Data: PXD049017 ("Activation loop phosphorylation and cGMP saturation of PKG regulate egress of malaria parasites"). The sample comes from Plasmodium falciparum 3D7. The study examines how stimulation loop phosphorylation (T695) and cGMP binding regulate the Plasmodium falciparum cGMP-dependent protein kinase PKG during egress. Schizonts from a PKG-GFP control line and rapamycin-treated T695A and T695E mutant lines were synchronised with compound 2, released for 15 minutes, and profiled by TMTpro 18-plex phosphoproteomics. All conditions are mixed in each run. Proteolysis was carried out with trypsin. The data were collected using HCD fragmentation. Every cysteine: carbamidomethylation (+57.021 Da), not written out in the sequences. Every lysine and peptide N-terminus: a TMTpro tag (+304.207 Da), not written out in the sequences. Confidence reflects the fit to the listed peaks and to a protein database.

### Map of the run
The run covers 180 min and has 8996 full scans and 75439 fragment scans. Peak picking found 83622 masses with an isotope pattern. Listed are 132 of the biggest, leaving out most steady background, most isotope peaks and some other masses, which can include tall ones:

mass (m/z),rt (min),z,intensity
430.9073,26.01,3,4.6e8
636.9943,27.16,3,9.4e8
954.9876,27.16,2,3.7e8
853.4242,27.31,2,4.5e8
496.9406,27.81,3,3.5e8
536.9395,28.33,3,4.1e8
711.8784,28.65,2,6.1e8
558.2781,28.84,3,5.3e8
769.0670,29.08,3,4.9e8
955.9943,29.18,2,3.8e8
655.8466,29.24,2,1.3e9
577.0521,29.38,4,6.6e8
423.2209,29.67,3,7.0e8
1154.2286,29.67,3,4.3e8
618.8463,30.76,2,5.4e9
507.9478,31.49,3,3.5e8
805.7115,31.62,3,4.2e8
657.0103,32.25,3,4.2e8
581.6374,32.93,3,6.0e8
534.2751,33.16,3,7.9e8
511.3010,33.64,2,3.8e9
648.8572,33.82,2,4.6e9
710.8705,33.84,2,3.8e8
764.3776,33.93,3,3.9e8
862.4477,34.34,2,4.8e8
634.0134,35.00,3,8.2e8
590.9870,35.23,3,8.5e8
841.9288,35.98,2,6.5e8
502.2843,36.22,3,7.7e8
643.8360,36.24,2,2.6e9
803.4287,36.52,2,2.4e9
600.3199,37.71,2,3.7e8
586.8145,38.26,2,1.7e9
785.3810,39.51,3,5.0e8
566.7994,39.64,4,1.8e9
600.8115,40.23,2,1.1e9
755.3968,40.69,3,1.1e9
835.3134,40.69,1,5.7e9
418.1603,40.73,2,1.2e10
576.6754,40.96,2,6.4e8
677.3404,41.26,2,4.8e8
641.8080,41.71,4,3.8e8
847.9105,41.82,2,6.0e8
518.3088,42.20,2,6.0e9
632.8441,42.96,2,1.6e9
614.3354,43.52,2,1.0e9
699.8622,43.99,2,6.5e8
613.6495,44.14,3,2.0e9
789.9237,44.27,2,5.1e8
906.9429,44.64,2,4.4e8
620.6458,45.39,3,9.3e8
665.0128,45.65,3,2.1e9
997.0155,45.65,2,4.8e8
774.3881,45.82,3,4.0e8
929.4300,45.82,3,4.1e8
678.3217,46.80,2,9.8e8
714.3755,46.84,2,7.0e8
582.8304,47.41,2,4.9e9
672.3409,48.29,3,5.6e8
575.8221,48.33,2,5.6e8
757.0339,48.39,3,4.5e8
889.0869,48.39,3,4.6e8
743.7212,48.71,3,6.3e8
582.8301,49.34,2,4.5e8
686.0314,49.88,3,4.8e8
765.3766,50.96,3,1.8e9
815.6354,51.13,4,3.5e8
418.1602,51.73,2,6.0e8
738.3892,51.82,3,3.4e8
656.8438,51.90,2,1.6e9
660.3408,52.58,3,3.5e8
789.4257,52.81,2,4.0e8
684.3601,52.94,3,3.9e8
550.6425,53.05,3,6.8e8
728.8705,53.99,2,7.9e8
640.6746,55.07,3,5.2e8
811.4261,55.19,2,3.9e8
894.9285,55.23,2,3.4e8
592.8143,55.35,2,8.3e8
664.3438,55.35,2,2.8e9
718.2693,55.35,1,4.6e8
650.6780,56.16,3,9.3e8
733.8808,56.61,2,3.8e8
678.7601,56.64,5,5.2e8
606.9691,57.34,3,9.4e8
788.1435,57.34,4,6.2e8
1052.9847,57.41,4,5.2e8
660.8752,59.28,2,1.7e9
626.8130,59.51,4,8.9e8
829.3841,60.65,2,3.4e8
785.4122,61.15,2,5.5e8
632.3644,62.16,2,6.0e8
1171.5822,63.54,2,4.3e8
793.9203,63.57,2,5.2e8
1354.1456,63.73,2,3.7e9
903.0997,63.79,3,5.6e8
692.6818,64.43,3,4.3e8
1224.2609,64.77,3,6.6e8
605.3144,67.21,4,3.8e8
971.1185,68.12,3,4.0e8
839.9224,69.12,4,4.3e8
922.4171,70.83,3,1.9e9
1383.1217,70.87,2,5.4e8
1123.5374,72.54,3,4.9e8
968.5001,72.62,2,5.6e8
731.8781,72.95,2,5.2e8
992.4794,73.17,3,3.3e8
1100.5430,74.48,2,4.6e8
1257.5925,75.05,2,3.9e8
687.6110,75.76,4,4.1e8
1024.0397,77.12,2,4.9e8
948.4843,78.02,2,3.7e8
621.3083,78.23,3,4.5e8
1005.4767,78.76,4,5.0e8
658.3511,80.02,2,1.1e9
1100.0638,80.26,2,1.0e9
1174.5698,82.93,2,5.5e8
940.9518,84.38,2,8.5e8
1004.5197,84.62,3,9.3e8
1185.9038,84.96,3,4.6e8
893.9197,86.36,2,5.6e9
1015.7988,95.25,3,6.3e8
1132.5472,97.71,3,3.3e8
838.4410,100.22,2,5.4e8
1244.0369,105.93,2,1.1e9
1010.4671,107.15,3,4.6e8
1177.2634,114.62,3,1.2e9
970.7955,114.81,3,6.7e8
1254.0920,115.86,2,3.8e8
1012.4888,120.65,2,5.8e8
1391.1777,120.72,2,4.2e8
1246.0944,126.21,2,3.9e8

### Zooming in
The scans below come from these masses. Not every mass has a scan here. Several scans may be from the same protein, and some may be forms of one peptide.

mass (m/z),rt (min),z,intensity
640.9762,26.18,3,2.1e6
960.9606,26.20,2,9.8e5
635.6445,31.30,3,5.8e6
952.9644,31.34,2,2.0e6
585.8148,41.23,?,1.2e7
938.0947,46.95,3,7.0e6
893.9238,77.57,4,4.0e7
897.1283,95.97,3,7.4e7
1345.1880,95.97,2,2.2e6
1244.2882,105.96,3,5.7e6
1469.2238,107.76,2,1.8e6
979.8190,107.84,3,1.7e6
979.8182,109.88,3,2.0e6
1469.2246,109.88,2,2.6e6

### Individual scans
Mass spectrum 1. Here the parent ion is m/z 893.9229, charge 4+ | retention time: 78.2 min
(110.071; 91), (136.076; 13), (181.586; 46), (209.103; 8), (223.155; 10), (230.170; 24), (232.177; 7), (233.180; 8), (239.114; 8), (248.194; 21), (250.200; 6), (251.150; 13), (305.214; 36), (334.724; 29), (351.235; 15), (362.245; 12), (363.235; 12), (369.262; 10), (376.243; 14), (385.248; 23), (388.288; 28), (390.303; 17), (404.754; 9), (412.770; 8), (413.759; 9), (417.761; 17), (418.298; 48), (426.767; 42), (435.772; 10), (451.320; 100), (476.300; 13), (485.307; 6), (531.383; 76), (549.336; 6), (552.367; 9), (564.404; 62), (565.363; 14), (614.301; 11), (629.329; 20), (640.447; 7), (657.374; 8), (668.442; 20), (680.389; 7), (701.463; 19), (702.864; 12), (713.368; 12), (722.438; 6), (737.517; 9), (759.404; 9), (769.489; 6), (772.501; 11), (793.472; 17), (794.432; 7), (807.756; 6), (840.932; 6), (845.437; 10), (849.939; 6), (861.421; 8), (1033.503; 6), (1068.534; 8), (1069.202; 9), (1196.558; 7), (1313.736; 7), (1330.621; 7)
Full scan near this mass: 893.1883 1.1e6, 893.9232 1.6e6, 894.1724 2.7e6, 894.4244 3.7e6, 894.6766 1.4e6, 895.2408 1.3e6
First choice: ILHTTVQTDYSS[Phospho]NRS[Phospho]NCETEAHLK
ID confidence: 0.20
Other candidates: ILHTTVQTDYS[Phospho]S[Phospho]NRSNCETEAHLK (0.15); ILHTTVQTDYS[Phospho]SNRS[Phospho]NCETEAHLK (0.15); ILHTTVQTDY[Phospho]S[Phospho]SNRSNCETEAHLK (0.10)
Positional isomers that this scan does not fully resolve.
Peak annotations (best match): y1 = 451.320, y2 = 564.404, y3 = 701.463, y3^2 = 351.235, y4 = 772.501, b1 = 418.298, b2 = 531.383, b3 = 668.442, b3^2 = 334.724, b4 = 769.489, b4^2 = 385.248, b5^2 = 435.772, b6^2 = 485.307, b7^2 = 549.336, b9 = 1313.736, b9^2 = 657.374, b4-18^2 = 376.243, b5-18^2 = 426.767, b6-18^2 = 476.300, a1 = 390.303, a3 = 640.447, AH internal = 209.103, LH-28 internal = 223.155, HT internal = 239.114, LH internal = 251.150, imm. H = 110.071, imm. Y = 136.076, intact tag = 305.214

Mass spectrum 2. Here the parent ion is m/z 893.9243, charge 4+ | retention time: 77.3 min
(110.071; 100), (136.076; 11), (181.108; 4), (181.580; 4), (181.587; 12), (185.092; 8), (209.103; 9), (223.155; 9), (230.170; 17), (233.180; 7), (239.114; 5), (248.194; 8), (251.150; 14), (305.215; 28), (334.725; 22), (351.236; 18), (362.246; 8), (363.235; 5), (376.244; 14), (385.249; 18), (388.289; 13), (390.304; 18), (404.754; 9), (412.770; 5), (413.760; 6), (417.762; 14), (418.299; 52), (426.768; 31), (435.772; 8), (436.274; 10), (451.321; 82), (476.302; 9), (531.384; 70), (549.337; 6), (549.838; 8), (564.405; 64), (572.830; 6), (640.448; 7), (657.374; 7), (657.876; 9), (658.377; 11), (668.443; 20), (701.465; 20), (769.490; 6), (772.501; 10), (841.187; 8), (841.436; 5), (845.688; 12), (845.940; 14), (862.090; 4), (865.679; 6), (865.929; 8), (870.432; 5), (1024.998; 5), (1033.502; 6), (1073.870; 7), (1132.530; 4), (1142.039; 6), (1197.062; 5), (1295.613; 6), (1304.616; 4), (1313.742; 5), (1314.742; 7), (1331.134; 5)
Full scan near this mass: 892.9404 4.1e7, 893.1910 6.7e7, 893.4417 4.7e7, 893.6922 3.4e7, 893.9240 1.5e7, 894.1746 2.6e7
First choice: ILHTTVQTDYSS[Phospho]NRS[Phospho]NCETEAHLK
ID confidence: 0.20
Other candidates: ILHTTVQTDYS[Phospho]SNRS[Phospho]NCETEAHLK (0.15); ILHTTVQTDYS[Phospho]S[Phospho]NRSNCETEAHLK (0.15); ILHTTVQTDY[Phospho]SSNRS[Phospho]NCETEAHLK (0.10)
Positional isomers that this scan does not fully resolve.
Peak annotations (best match): y1 = 451.321, y2 = 564.405, y3 = 701.465, y3^2 = 351.236, y4 = 772.501, b1 = 418.299, b2 = 531.384, b3 = 668.443, b3^2 = 334.725, b4 = 769.490, b4^2 = 385.249, b5^2 = 435.772, b7^2 = 549.337, b9 = 1313.742, b9^2 = 657.374, b12^2 = 865.929, b4-18^2 = 376.244, b5-18^2 = 426.768, b6-18^2 = 476.302, a1 = 390.304, a3 = 640.448, AH-28 internal = 181.108, AH internal = 209.103, LH-28 internal = 223.155, HT internal = 239.114, LH internal = 251.150, imm. H = 110.071, imm. Y = 136.076, intact tag = 305.215, b7^2+i = 549.838, b9^2+i = 657.876, b9^2+2i = 658.377, b9+i = 1314.742

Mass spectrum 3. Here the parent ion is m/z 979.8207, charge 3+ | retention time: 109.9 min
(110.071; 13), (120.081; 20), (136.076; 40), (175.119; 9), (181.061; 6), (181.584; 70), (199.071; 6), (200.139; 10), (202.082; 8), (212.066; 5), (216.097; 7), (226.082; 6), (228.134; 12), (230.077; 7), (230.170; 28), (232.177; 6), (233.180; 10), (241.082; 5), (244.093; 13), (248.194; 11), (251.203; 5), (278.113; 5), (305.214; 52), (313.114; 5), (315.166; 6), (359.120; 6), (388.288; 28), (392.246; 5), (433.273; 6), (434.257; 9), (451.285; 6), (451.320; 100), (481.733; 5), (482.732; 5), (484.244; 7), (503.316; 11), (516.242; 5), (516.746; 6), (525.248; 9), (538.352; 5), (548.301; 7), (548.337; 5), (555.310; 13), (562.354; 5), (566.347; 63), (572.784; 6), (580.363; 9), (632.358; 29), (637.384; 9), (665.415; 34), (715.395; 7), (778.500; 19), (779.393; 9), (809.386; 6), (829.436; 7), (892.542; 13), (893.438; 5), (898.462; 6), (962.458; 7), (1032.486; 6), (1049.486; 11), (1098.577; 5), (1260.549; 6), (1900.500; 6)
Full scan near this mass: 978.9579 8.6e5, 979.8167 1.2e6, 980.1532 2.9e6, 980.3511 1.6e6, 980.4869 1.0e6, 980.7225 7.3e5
First choice: PTEM[Oxidation]NS[Phospho]SLLDNESNLNLVDK
ID confidence: 0.95
Other candidates: PTEM[Oxidation]NSS[Phospho]LLDNESNLNLVDK (0.05)
Positional isomers that this scan does not fully resolve.
Peak annotations (best match): y1 = 451.320, y2 = 566.347, y3 = 665.415, y4 = 778.500, y5 = 892.542, b2 = 503.316, b3 = 632.358, b4 = 779.393, b5 = 893.438, b8 = 1260.549, y2-18 = 548.337, b4-64 = 715.395, b5-64 = 829.436, b6-98 = 962.458, b7-98 = 1049.486, SNL internal = 315.166, DNE internal = 359.120, intact tag = 305.214

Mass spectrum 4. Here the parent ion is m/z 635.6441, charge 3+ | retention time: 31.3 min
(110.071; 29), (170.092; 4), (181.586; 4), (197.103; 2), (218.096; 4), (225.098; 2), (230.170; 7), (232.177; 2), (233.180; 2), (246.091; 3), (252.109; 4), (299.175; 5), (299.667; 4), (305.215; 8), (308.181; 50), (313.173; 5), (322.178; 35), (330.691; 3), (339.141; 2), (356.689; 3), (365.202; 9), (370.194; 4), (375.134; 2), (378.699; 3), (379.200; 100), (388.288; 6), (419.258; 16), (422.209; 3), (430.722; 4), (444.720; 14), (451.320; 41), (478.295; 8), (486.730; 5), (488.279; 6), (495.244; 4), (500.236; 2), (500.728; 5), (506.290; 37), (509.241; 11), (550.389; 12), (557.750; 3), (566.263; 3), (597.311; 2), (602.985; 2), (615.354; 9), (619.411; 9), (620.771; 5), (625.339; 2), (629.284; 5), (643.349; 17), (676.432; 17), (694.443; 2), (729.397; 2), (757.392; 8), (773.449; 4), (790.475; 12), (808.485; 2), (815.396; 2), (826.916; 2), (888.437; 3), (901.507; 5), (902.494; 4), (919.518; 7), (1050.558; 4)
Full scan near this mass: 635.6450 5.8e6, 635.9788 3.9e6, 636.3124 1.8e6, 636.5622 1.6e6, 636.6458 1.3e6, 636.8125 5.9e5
First choice: NSHNMENGS[Phospho]VK
ID confidence: 0.99
Peak annotations: y1 = 451.320, y2 = 550.389, b1 = 419.258, b2 = 506.290, b3 = 643.349, b3^2 = 322.178, b4 = 757.392, b4^2 = 379.200, b5 = 888.437, b5^2 = 444.720, b6^2 = 509.241, b7^2 = 566.263, y3-98 = 619.411, y4-98 = 676.432, y4-18^2 = 378.699, y5-98 = 790.475, y6-98 = 919.518, y7-98 = 1050.558, b2-18 = 488.279, b3-18 = 625.339, b3-18^2 = 313.173, b4-18^2 = 370.194, b6-18^2 = 500.236, b6-17^2 = 500.728, b7-17^2 = 557.750, b9-98^2 = 629.284, a2 = 478.295, a3 = 615.354, a4 = 729.397, parent-98^3 = 602.985, SH-28 internal = 197.103, NM-28 internal = 218.096, SH internal = 225.098, NM internal = 246.091, HN internal = 252.109, SHN internal = 339.141, NME internal = 375.134, imm. H = 110.071, intact tag = 305.215

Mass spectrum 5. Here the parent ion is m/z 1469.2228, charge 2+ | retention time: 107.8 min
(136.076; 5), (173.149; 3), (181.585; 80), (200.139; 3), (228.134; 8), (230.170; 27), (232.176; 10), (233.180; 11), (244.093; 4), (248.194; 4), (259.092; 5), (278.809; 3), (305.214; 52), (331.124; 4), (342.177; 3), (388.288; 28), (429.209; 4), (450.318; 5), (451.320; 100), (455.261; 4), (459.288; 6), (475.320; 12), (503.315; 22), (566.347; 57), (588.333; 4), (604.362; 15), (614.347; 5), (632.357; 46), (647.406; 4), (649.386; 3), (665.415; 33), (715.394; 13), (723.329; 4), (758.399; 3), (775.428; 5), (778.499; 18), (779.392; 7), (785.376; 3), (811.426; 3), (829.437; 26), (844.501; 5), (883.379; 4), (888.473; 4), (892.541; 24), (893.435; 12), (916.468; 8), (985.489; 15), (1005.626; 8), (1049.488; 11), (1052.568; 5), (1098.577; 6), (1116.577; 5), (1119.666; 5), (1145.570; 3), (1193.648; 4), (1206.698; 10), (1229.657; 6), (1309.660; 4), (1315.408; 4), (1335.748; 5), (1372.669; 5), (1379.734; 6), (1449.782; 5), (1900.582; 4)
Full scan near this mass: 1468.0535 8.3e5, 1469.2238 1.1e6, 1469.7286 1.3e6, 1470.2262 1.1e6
Same neutral mass as scan 3, at another charge, but 2 min earlier. A modification may sit on another residue here, which would move the fragments between the two sites. The peaks in common include scan 3's b3, b4, b5, y1, y2, y3, y4 and y5.
First choice: PTEM[Oxidation]NSS[Phospho]LLDNESNLNLVDK
ID confidence: 0.60
Other candidates: PTEM[Oxidation]NS[Phospho]SLLDNESNLNLVDK (0.40)
Positional isomers that this scan does not fully resolve.
Peak annotations (best match): y1 = 451.320, y2 = 566.347, y3 = 665.415, y4 = 778.499, y5 = 892.541, y6 = 1005.626, y7 = 1119.666, y8 = 1206.698, y9 = 1335.748, y10 = 1449.782, b2 = 503.315, b3 = 632.357, b4 = 779.392, b5 = 893.435, y3-18 = 647.406, b3-18 = 614.347, b4-64 = 715.394, b5-64 = 829.437, b6-64 = 916.468, b7-98 = 1049.488, a2 = 475.320, a3 = 604.362, NL-28 internal = 200.139, NL internal = 228.134, NE internal = 244.093, NES internal = 331.124, NLN internal = 342.177, SNLN internal = 429.209, NLNL internal = 455.261, intact tag = 305.214

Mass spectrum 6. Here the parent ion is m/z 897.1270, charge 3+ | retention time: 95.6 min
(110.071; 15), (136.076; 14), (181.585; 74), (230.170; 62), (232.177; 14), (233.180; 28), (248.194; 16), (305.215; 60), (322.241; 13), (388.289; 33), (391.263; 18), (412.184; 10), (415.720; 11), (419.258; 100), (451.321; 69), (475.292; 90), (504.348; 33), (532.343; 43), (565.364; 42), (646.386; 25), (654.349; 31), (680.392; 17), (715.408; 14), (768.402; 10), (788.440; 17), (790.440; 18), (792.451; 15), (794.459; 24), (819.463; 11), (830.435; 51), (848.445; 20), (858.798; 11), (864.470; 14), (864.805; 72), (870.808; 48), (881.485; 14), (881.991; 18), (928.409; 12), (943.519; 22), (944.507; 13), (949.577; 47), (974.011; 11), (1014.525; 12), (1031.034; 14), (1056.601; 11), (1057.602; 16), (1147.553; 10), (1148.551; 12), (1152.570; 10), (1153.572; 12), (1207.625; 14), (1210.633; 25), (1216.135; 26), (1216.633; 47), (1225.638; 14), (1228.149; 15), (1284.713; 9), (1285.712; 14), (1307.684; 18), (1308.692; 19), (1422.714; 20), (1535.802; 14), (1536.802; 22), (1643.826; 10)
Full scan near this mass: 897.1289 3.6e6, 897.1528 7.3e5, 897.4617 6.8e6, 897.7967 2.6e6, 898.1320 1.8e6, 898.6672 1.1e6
First choice: NINS[Phospho]DIIIDENDIRDNK
ID confidence: 0.99
Peak annotations: y1 = 451.321, y2 = 565.364, y3 = 680.392, y5 = 949.577, y5^2 = 475.292, y8 = 1307.684, y8^2 = 654.349, y9 = 1422.714, y10 = 1535.802, y10^2 = 768.402, y12^2 = 881.485, b1 = 419.258, b2 = 532.343, b3 = 646.386, b5 = 928.409, y4-17 = 819.463, b4-98 = 715.408, b5-98 = 830.435, b6-98 = 943.519, b7-98 = 1056.601, b9-98 = 1284.713, a1 = 391.263, a2 = 504.348, parent-98^3 = 864.470, intact tag = 305.215, y12^2+i = 881.991, b9-98+i = 1285.712, y8+i = 1308.692, y10+i = 1536.802

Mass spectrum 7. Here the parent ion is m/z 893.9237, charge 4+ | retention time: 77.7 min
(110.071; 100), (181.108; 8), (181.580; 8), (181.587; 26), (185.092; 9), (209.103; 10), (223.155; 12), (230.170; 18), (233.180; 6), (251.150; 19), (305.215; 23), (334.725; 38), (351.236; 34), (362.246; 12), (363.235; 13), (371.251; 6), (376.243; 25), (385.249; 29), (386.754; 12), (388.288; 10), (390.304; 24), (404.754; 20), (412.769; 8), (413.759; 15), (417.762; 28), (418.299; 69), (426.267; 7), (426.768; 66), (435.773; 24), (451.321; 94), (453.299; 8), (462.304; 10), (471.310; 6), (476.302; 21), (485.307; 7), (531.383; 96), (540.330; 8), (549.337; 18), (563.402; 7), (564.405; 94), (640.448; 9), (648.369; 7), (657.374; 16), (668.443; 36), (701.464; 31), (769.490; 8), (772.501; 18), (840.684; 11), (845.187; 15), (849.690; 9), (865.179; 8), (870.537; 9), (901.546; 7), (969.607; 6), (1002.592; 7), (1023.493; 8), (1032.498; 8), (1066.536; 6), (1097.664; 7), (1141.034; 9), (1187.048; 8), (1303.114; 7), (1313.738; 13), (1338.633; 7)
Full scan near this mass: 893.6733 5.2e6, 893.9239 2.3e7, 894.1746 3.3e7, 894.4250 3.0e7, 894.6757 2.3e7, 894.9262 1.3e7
First choice: ILHTTVQTDYSS[Phospho]NRS[Phospho]NCETEAHLK
ID confidence: 0.30
Other candidates: ILHTTVQTDYS[Phospho]S[Phospho]NRSNCETEAHLK (0.20); ILHTTVQTDYS[Phospho]SNRS[Phospho]NCETEAHLK (0.20); ILHTTVQTDY[Phospho]SSNRS[Phospho]NCETEAHLK (0.10)
Positional isomers that this scan does not fully resolve.
Peak annotations (best match): y1 = 451.321, y2 = 564.405, y3 = 701.464, y3^2 = 351.236, y4 = 772.501, y4^2 = 386.754, y5 = 901.546, y6 = 1002.592, b1 = 418.299, b2 = 531.383, b3 = 668.443, b3^2 = 334.725, b4 = 769.490, b4^2 = 385.249, b5 = 870.537, b5^2 = 435.773, b6 = 969.607, b6^2 = 485.307, b7 = 1097.664, b7^2 = 549.337, b9 = 1313.738, b9^2 = 657.374, b4-18^2 = 376.243, b5-18^2 = 426.768, b6-18^2 = 476.302, b7-18^2 = 540.330, b9-18^2 = 648.369, a1 = 390.304, a3 = 640.448, AH-28 internal = 181.108, AH internal = 209.103, LH-28 internal = 223.155, LH internal = 251.150, imm. H = 110.071, intact tag = 305.215

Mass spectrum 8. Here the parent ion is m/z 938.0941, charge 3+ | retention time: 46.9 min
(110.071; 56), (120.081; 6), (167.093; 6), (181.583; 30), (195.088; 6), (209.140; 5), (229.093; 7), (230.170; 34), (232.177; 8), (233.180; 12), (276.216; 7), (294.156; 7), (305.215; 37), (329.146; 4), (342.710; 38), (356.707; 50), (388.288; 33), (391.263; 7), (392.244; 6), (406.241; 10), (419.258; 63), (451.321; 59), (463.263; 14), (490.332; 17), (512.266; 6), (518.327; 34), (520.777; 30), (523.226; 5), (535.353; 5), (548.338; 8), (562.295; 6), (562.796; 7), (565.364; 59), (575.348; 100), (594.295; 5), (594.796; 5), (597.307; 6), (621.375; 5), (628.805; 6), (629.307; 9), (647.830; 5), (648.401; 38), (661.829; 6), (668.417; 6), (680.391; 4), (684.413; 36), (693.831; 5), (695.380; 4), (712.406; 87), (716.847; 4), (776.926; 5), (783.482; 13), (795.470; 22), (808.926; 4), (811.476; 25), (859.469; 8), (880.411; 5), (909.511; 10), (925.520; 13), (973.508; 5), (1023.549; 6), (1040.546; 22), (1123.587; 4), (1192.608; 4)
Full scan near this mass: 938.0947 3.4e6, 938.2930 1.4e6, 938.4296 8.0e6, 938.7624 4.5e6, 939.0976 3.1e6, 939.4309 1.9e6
First choice: NVGHVNDM[Oxidation]S[Phospho]EQNNNFM[Oxidation]NK
ID confidence: 0.99
Peak annotations: y1 = 451.321, y2 = 565.364, y4 = 859.469, y5 = 973.508, b1 = 419.258, b2 = 518.327, b3 = 575.348, b4 = 712.406, b4^2 = 356.707, b5 = 811.476, b5^2 = 406.241, b6 = 925.520, b6^2 = 463.263, b7 = 1040.546, b7^2 = 520.777, b8^2 = 594.295, y2-17 = 548.338, y3-64 = 648.401, y4-64 = 795.470, y5-64 = 909.511, y6-64 = 1023.549, b4-17 = 695.380, b7-17^2 = 512.266, b8-64 = 1123.587, b9-98^2 = 628.805, a1 = 391.263, a2 = 490.332, a4 = 684.413, a5 = 783.482, GH-28 internal = 167.093, GH internal = 195.088, NN internal = 229.093, VGH internal = 294.156, VND internal = 329.146, imm. H = 110.071, imm. F = 120.081, intact tag = 305.215, b8^2+i = 594.796

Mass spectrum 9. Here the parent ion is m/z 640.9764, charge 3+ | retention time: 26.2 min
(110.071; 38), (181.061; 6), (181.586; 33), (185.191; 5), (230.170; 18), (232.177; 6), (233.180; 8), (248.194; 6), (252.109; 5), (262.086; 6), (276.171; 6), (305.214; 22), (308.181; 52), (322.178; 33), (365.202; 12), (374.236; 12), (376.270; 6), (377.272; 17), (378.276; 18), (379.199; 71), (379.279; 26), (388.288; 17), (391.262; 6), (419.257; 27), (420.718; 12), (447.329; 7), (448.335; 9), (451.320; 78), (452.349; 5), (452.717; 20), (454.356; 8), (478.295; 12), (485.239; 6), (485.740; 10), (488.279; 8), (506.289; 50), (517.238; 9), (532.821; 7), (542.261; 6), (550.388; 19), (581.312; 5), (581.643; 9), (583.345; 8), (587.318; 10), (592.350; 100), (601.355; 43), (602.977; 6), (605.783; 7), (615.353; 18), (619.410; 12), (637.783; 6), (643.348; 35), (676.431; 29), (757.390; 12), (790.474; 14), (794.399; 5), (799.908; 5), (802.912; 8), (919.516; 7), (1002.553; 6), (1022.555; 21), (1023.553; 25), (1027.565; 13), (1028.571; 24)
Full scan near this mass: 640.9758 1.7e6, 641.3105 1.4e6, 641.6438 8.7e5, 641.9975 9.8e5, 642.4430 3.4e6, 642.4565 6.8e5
Compared with scan 4, this peptide measures about 16.00 Da heavier. The peaks in common include scan 4's b1, b2, b3, b3^2, b4, b4^2, y1 and y2. Shifted by that mass, divided by the ion's charge: that scan's b5^2 to 452.717, b6^2 to 517.238.
First choice: NSHNM[Oxidation]ENGS[Phospho]VK
ID confidence: 0.99
Peak annotations: y1 = 451.320, y2 = 550.388, b1 = 419.257, b2 = 506.289, b3 = 643.348, b3^2 = 322.178, b4 = 757.390, b4^2 = 379.199, b5^2 = 452.717, b6^2 = 517.238, y3-98 = 619.410, y4-98 = 676.431, y5-98 = 790.474, y6-98 = 919.516, b2-18 = 488.279, a1 = 391.262, a2 = 478.295, a3 = 615.353, HN internal = 252.109, NM[Oxidation] internal = 262.086, imm. H = 110.071, intact tag = 305.214

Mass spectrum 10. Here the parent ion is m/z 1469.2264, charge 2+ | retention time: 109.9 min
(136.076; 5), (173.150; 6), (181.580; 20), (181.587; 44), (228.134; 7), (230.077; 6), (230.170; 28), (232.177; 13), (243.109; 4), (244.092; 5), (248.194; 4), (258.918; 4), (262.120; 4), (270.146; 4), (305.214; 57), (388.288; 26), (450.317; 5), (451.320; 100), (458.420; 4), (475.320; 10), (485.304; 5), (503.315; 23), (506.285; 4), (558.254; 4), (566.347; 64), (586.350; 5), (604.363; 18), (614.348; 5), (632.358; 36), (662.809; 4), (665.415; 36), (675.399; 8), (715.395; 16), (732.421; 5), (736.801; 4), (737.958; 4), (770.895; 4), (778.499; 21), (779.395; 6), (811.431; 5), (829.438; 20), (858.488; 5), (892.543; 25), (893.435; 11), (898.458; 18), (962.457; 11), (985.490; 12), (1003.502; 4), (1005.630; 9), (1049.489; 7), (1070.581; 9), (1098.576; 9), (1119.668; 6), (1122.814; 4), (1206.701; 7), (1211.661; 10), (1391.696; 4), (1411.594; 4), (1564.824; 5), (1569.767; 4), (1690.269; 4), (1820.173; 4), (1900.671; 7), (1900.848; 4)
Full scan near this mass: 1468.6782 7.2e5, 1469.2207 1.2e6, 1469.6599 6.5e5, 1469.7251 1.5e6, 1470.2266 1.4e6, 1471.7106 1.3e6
Same neutral mass as scan 3, in a different charge state and at about the same time. Recurring here: that scan's b3, b4, b5, y1, y2, y3, y4 and y5.
First choice: PTEM[Oxidation]NS[Phospho]SLLDNESNLNLVDK
ID confidence: 0.55
Other candidates: PTEM[Oxidation]NSS[Phospho]LLDNESNLNLVDK (0.45)
Positional isomers that this scan does not fully resolve.
Peak annotations (best match): y1 = 451.320, y2 = 566.347, y3 = 665.415, y4 = 778.499, y5 = 892.543, y6 = 1005.630, y7 = 1119.668, y8 = 1206.701, y11 = 1564.824, b2 = 503.315, b3 = 632.358, b4 = 779.395, b5 = 893.435, b2-18 = 485.304, b3-18 = 614.348, b4-64 = 715.395, b5-64 = 829.438, b6-98 = 962.457, b7-98 = 1049.489, a2 = 475.320, a3 = 604.363, NL internal = 228.134, DN internal = 230.077, NE internal = 244.092, intact tag = 305.214

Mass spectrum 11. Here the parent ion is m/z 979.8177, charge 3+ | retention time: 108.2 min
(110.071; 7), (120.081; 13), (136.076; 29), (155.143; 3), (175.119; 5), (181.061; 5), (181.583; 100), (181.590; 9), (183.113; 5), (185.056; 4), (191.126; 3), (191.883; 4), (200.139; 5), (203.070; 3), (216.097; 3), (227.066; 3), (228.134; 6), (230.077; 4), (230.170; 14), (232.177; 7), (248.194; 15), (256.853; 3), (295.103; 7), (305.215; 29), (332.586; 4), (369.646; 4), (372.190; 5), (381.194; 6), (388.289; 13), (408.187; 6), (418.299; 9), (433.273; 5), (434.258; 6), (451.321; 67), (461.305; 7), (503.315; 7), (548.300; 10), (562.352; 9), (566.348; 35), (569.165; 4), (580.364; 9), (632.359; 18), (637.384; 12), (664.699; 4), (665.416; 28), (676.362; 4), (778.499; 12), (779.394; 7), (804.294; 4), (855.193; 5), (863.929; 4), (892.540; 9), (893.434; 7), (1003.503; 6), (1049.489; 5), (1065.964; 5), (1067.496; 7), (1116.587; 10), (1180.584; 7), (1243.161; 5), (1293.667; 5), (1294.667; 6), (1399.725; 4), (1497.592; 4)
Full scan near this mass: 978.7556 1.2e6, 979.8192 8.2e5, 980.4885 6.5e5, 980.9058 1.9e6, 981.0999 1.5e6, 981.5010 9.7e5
The same precursor as scan 3, but 2 min earlier. A modification may sit on another residue here, which would move the fragments between the two sites. The peaks in common include scan 3's b3, b4, b5, y1, y2, y3, y4 and y5.
First choice: PTEM[Oxidation]NSSLLDNES[Phospho]NLNLVDK
ID confidence: 0.99
Peak annotations: y1 = 451.321, y2 = 566.348, y3 = 665.416, y4 = 778.499, y5 = 892.540, b2 = 503.315, b3 = 632.359, b4 = 779.394, b5 = 893.434, b7 = 1067.496, b8 = 1180.584, b9 = 1293.667, b7-64 = 1003.503, b7-18 = 1049.489, b8-64 = 1116.587, intact tag = 305.215, b9+i = 1294.667

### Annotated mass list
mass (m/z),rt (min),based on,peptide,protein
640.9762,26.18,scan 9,NSHNM[Oxidation]ENGS[Phospho]VK,"Cation diffusion facilitator family protein, putative (Q8IBU1)"
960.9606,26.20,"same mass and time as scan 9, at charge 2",NSHNM[Oxidation]ENGS[Phospho]VK,"Cation diffusion facilitator family protein, putative (Q8IBU1)"
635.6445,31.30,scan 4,NSHNMENGS[Phospho]VK,"Cation diffusion facilitator family protein, putative (Q8IBU1)"
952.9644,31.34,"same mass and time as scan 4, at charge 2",NSHNMENGS[Phospho]VK,"Cation diffusion facilitator family protein, putative (Q8IBU1)"
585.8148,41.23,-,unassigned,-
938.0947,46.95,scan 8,NVGHVNDM[Oxidation]S[Phospho]EQNNNFM[Oxidation]NK,"Cation diffusion facilitator family protein, putative (Q8IBU1)"
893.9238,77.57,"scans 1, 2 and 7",ILHTTVQTDYSS[Phospho]NRS[Phospho]NCETEAHLK (only a guess),"Cation diffusion facilitator family protein, putative (Q8IBU1), if the peptide is right"
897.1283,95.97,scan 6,NINS[Phospho]DIIIDENDIRDNK,"Cation diffusion facilitator family protein, putative (Q8IBU1)"
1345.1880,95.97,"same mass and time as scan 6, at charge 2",NINS[Phospho]DIIIDENDIRDNK,"Cation diffusion facilitator family protein, putative (Q8IBU1)"
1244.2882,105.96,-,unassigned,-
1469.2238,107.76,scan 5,PTEM[Oxidation]NSS[Phospho]LLDNESNLNLVDK (site uncertain),"Cation diffusion facilitator family protein, putative (Q8IBU1)"
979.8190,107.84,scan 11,PTEM[Oxidation]NSSLLDNES[Phospho]NLNLVDK,"Cation diffusion facilitator family protein, putative (Q8IBU1)"
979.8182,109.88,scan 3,PTEM[Oxidation]NS[Phospho]SLLDNESNLNLVDK (site uncertain),"Cation diffusion facilitator family protein, putative (Q8IBU1)"
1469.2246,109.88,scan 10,PTEM[Oxidation]NS[Phospho]SLLDNESNLNLVDK (site uncertain),"Cation diffusion facilitator family protein, putative (Q8IBU1)"

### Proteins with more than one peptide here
- Scans 3, 4, 5, 6, 8, 9, 10 and 11: 4 peptides of Cation diffusion facilitator family protein, putative (PF3D7_0715900, Q8IBU1). These scans cover residues 2-21, 196-206, 216-232 and 262-279 of its 556 residues. Scans 1, 2 and 7 may belong here too.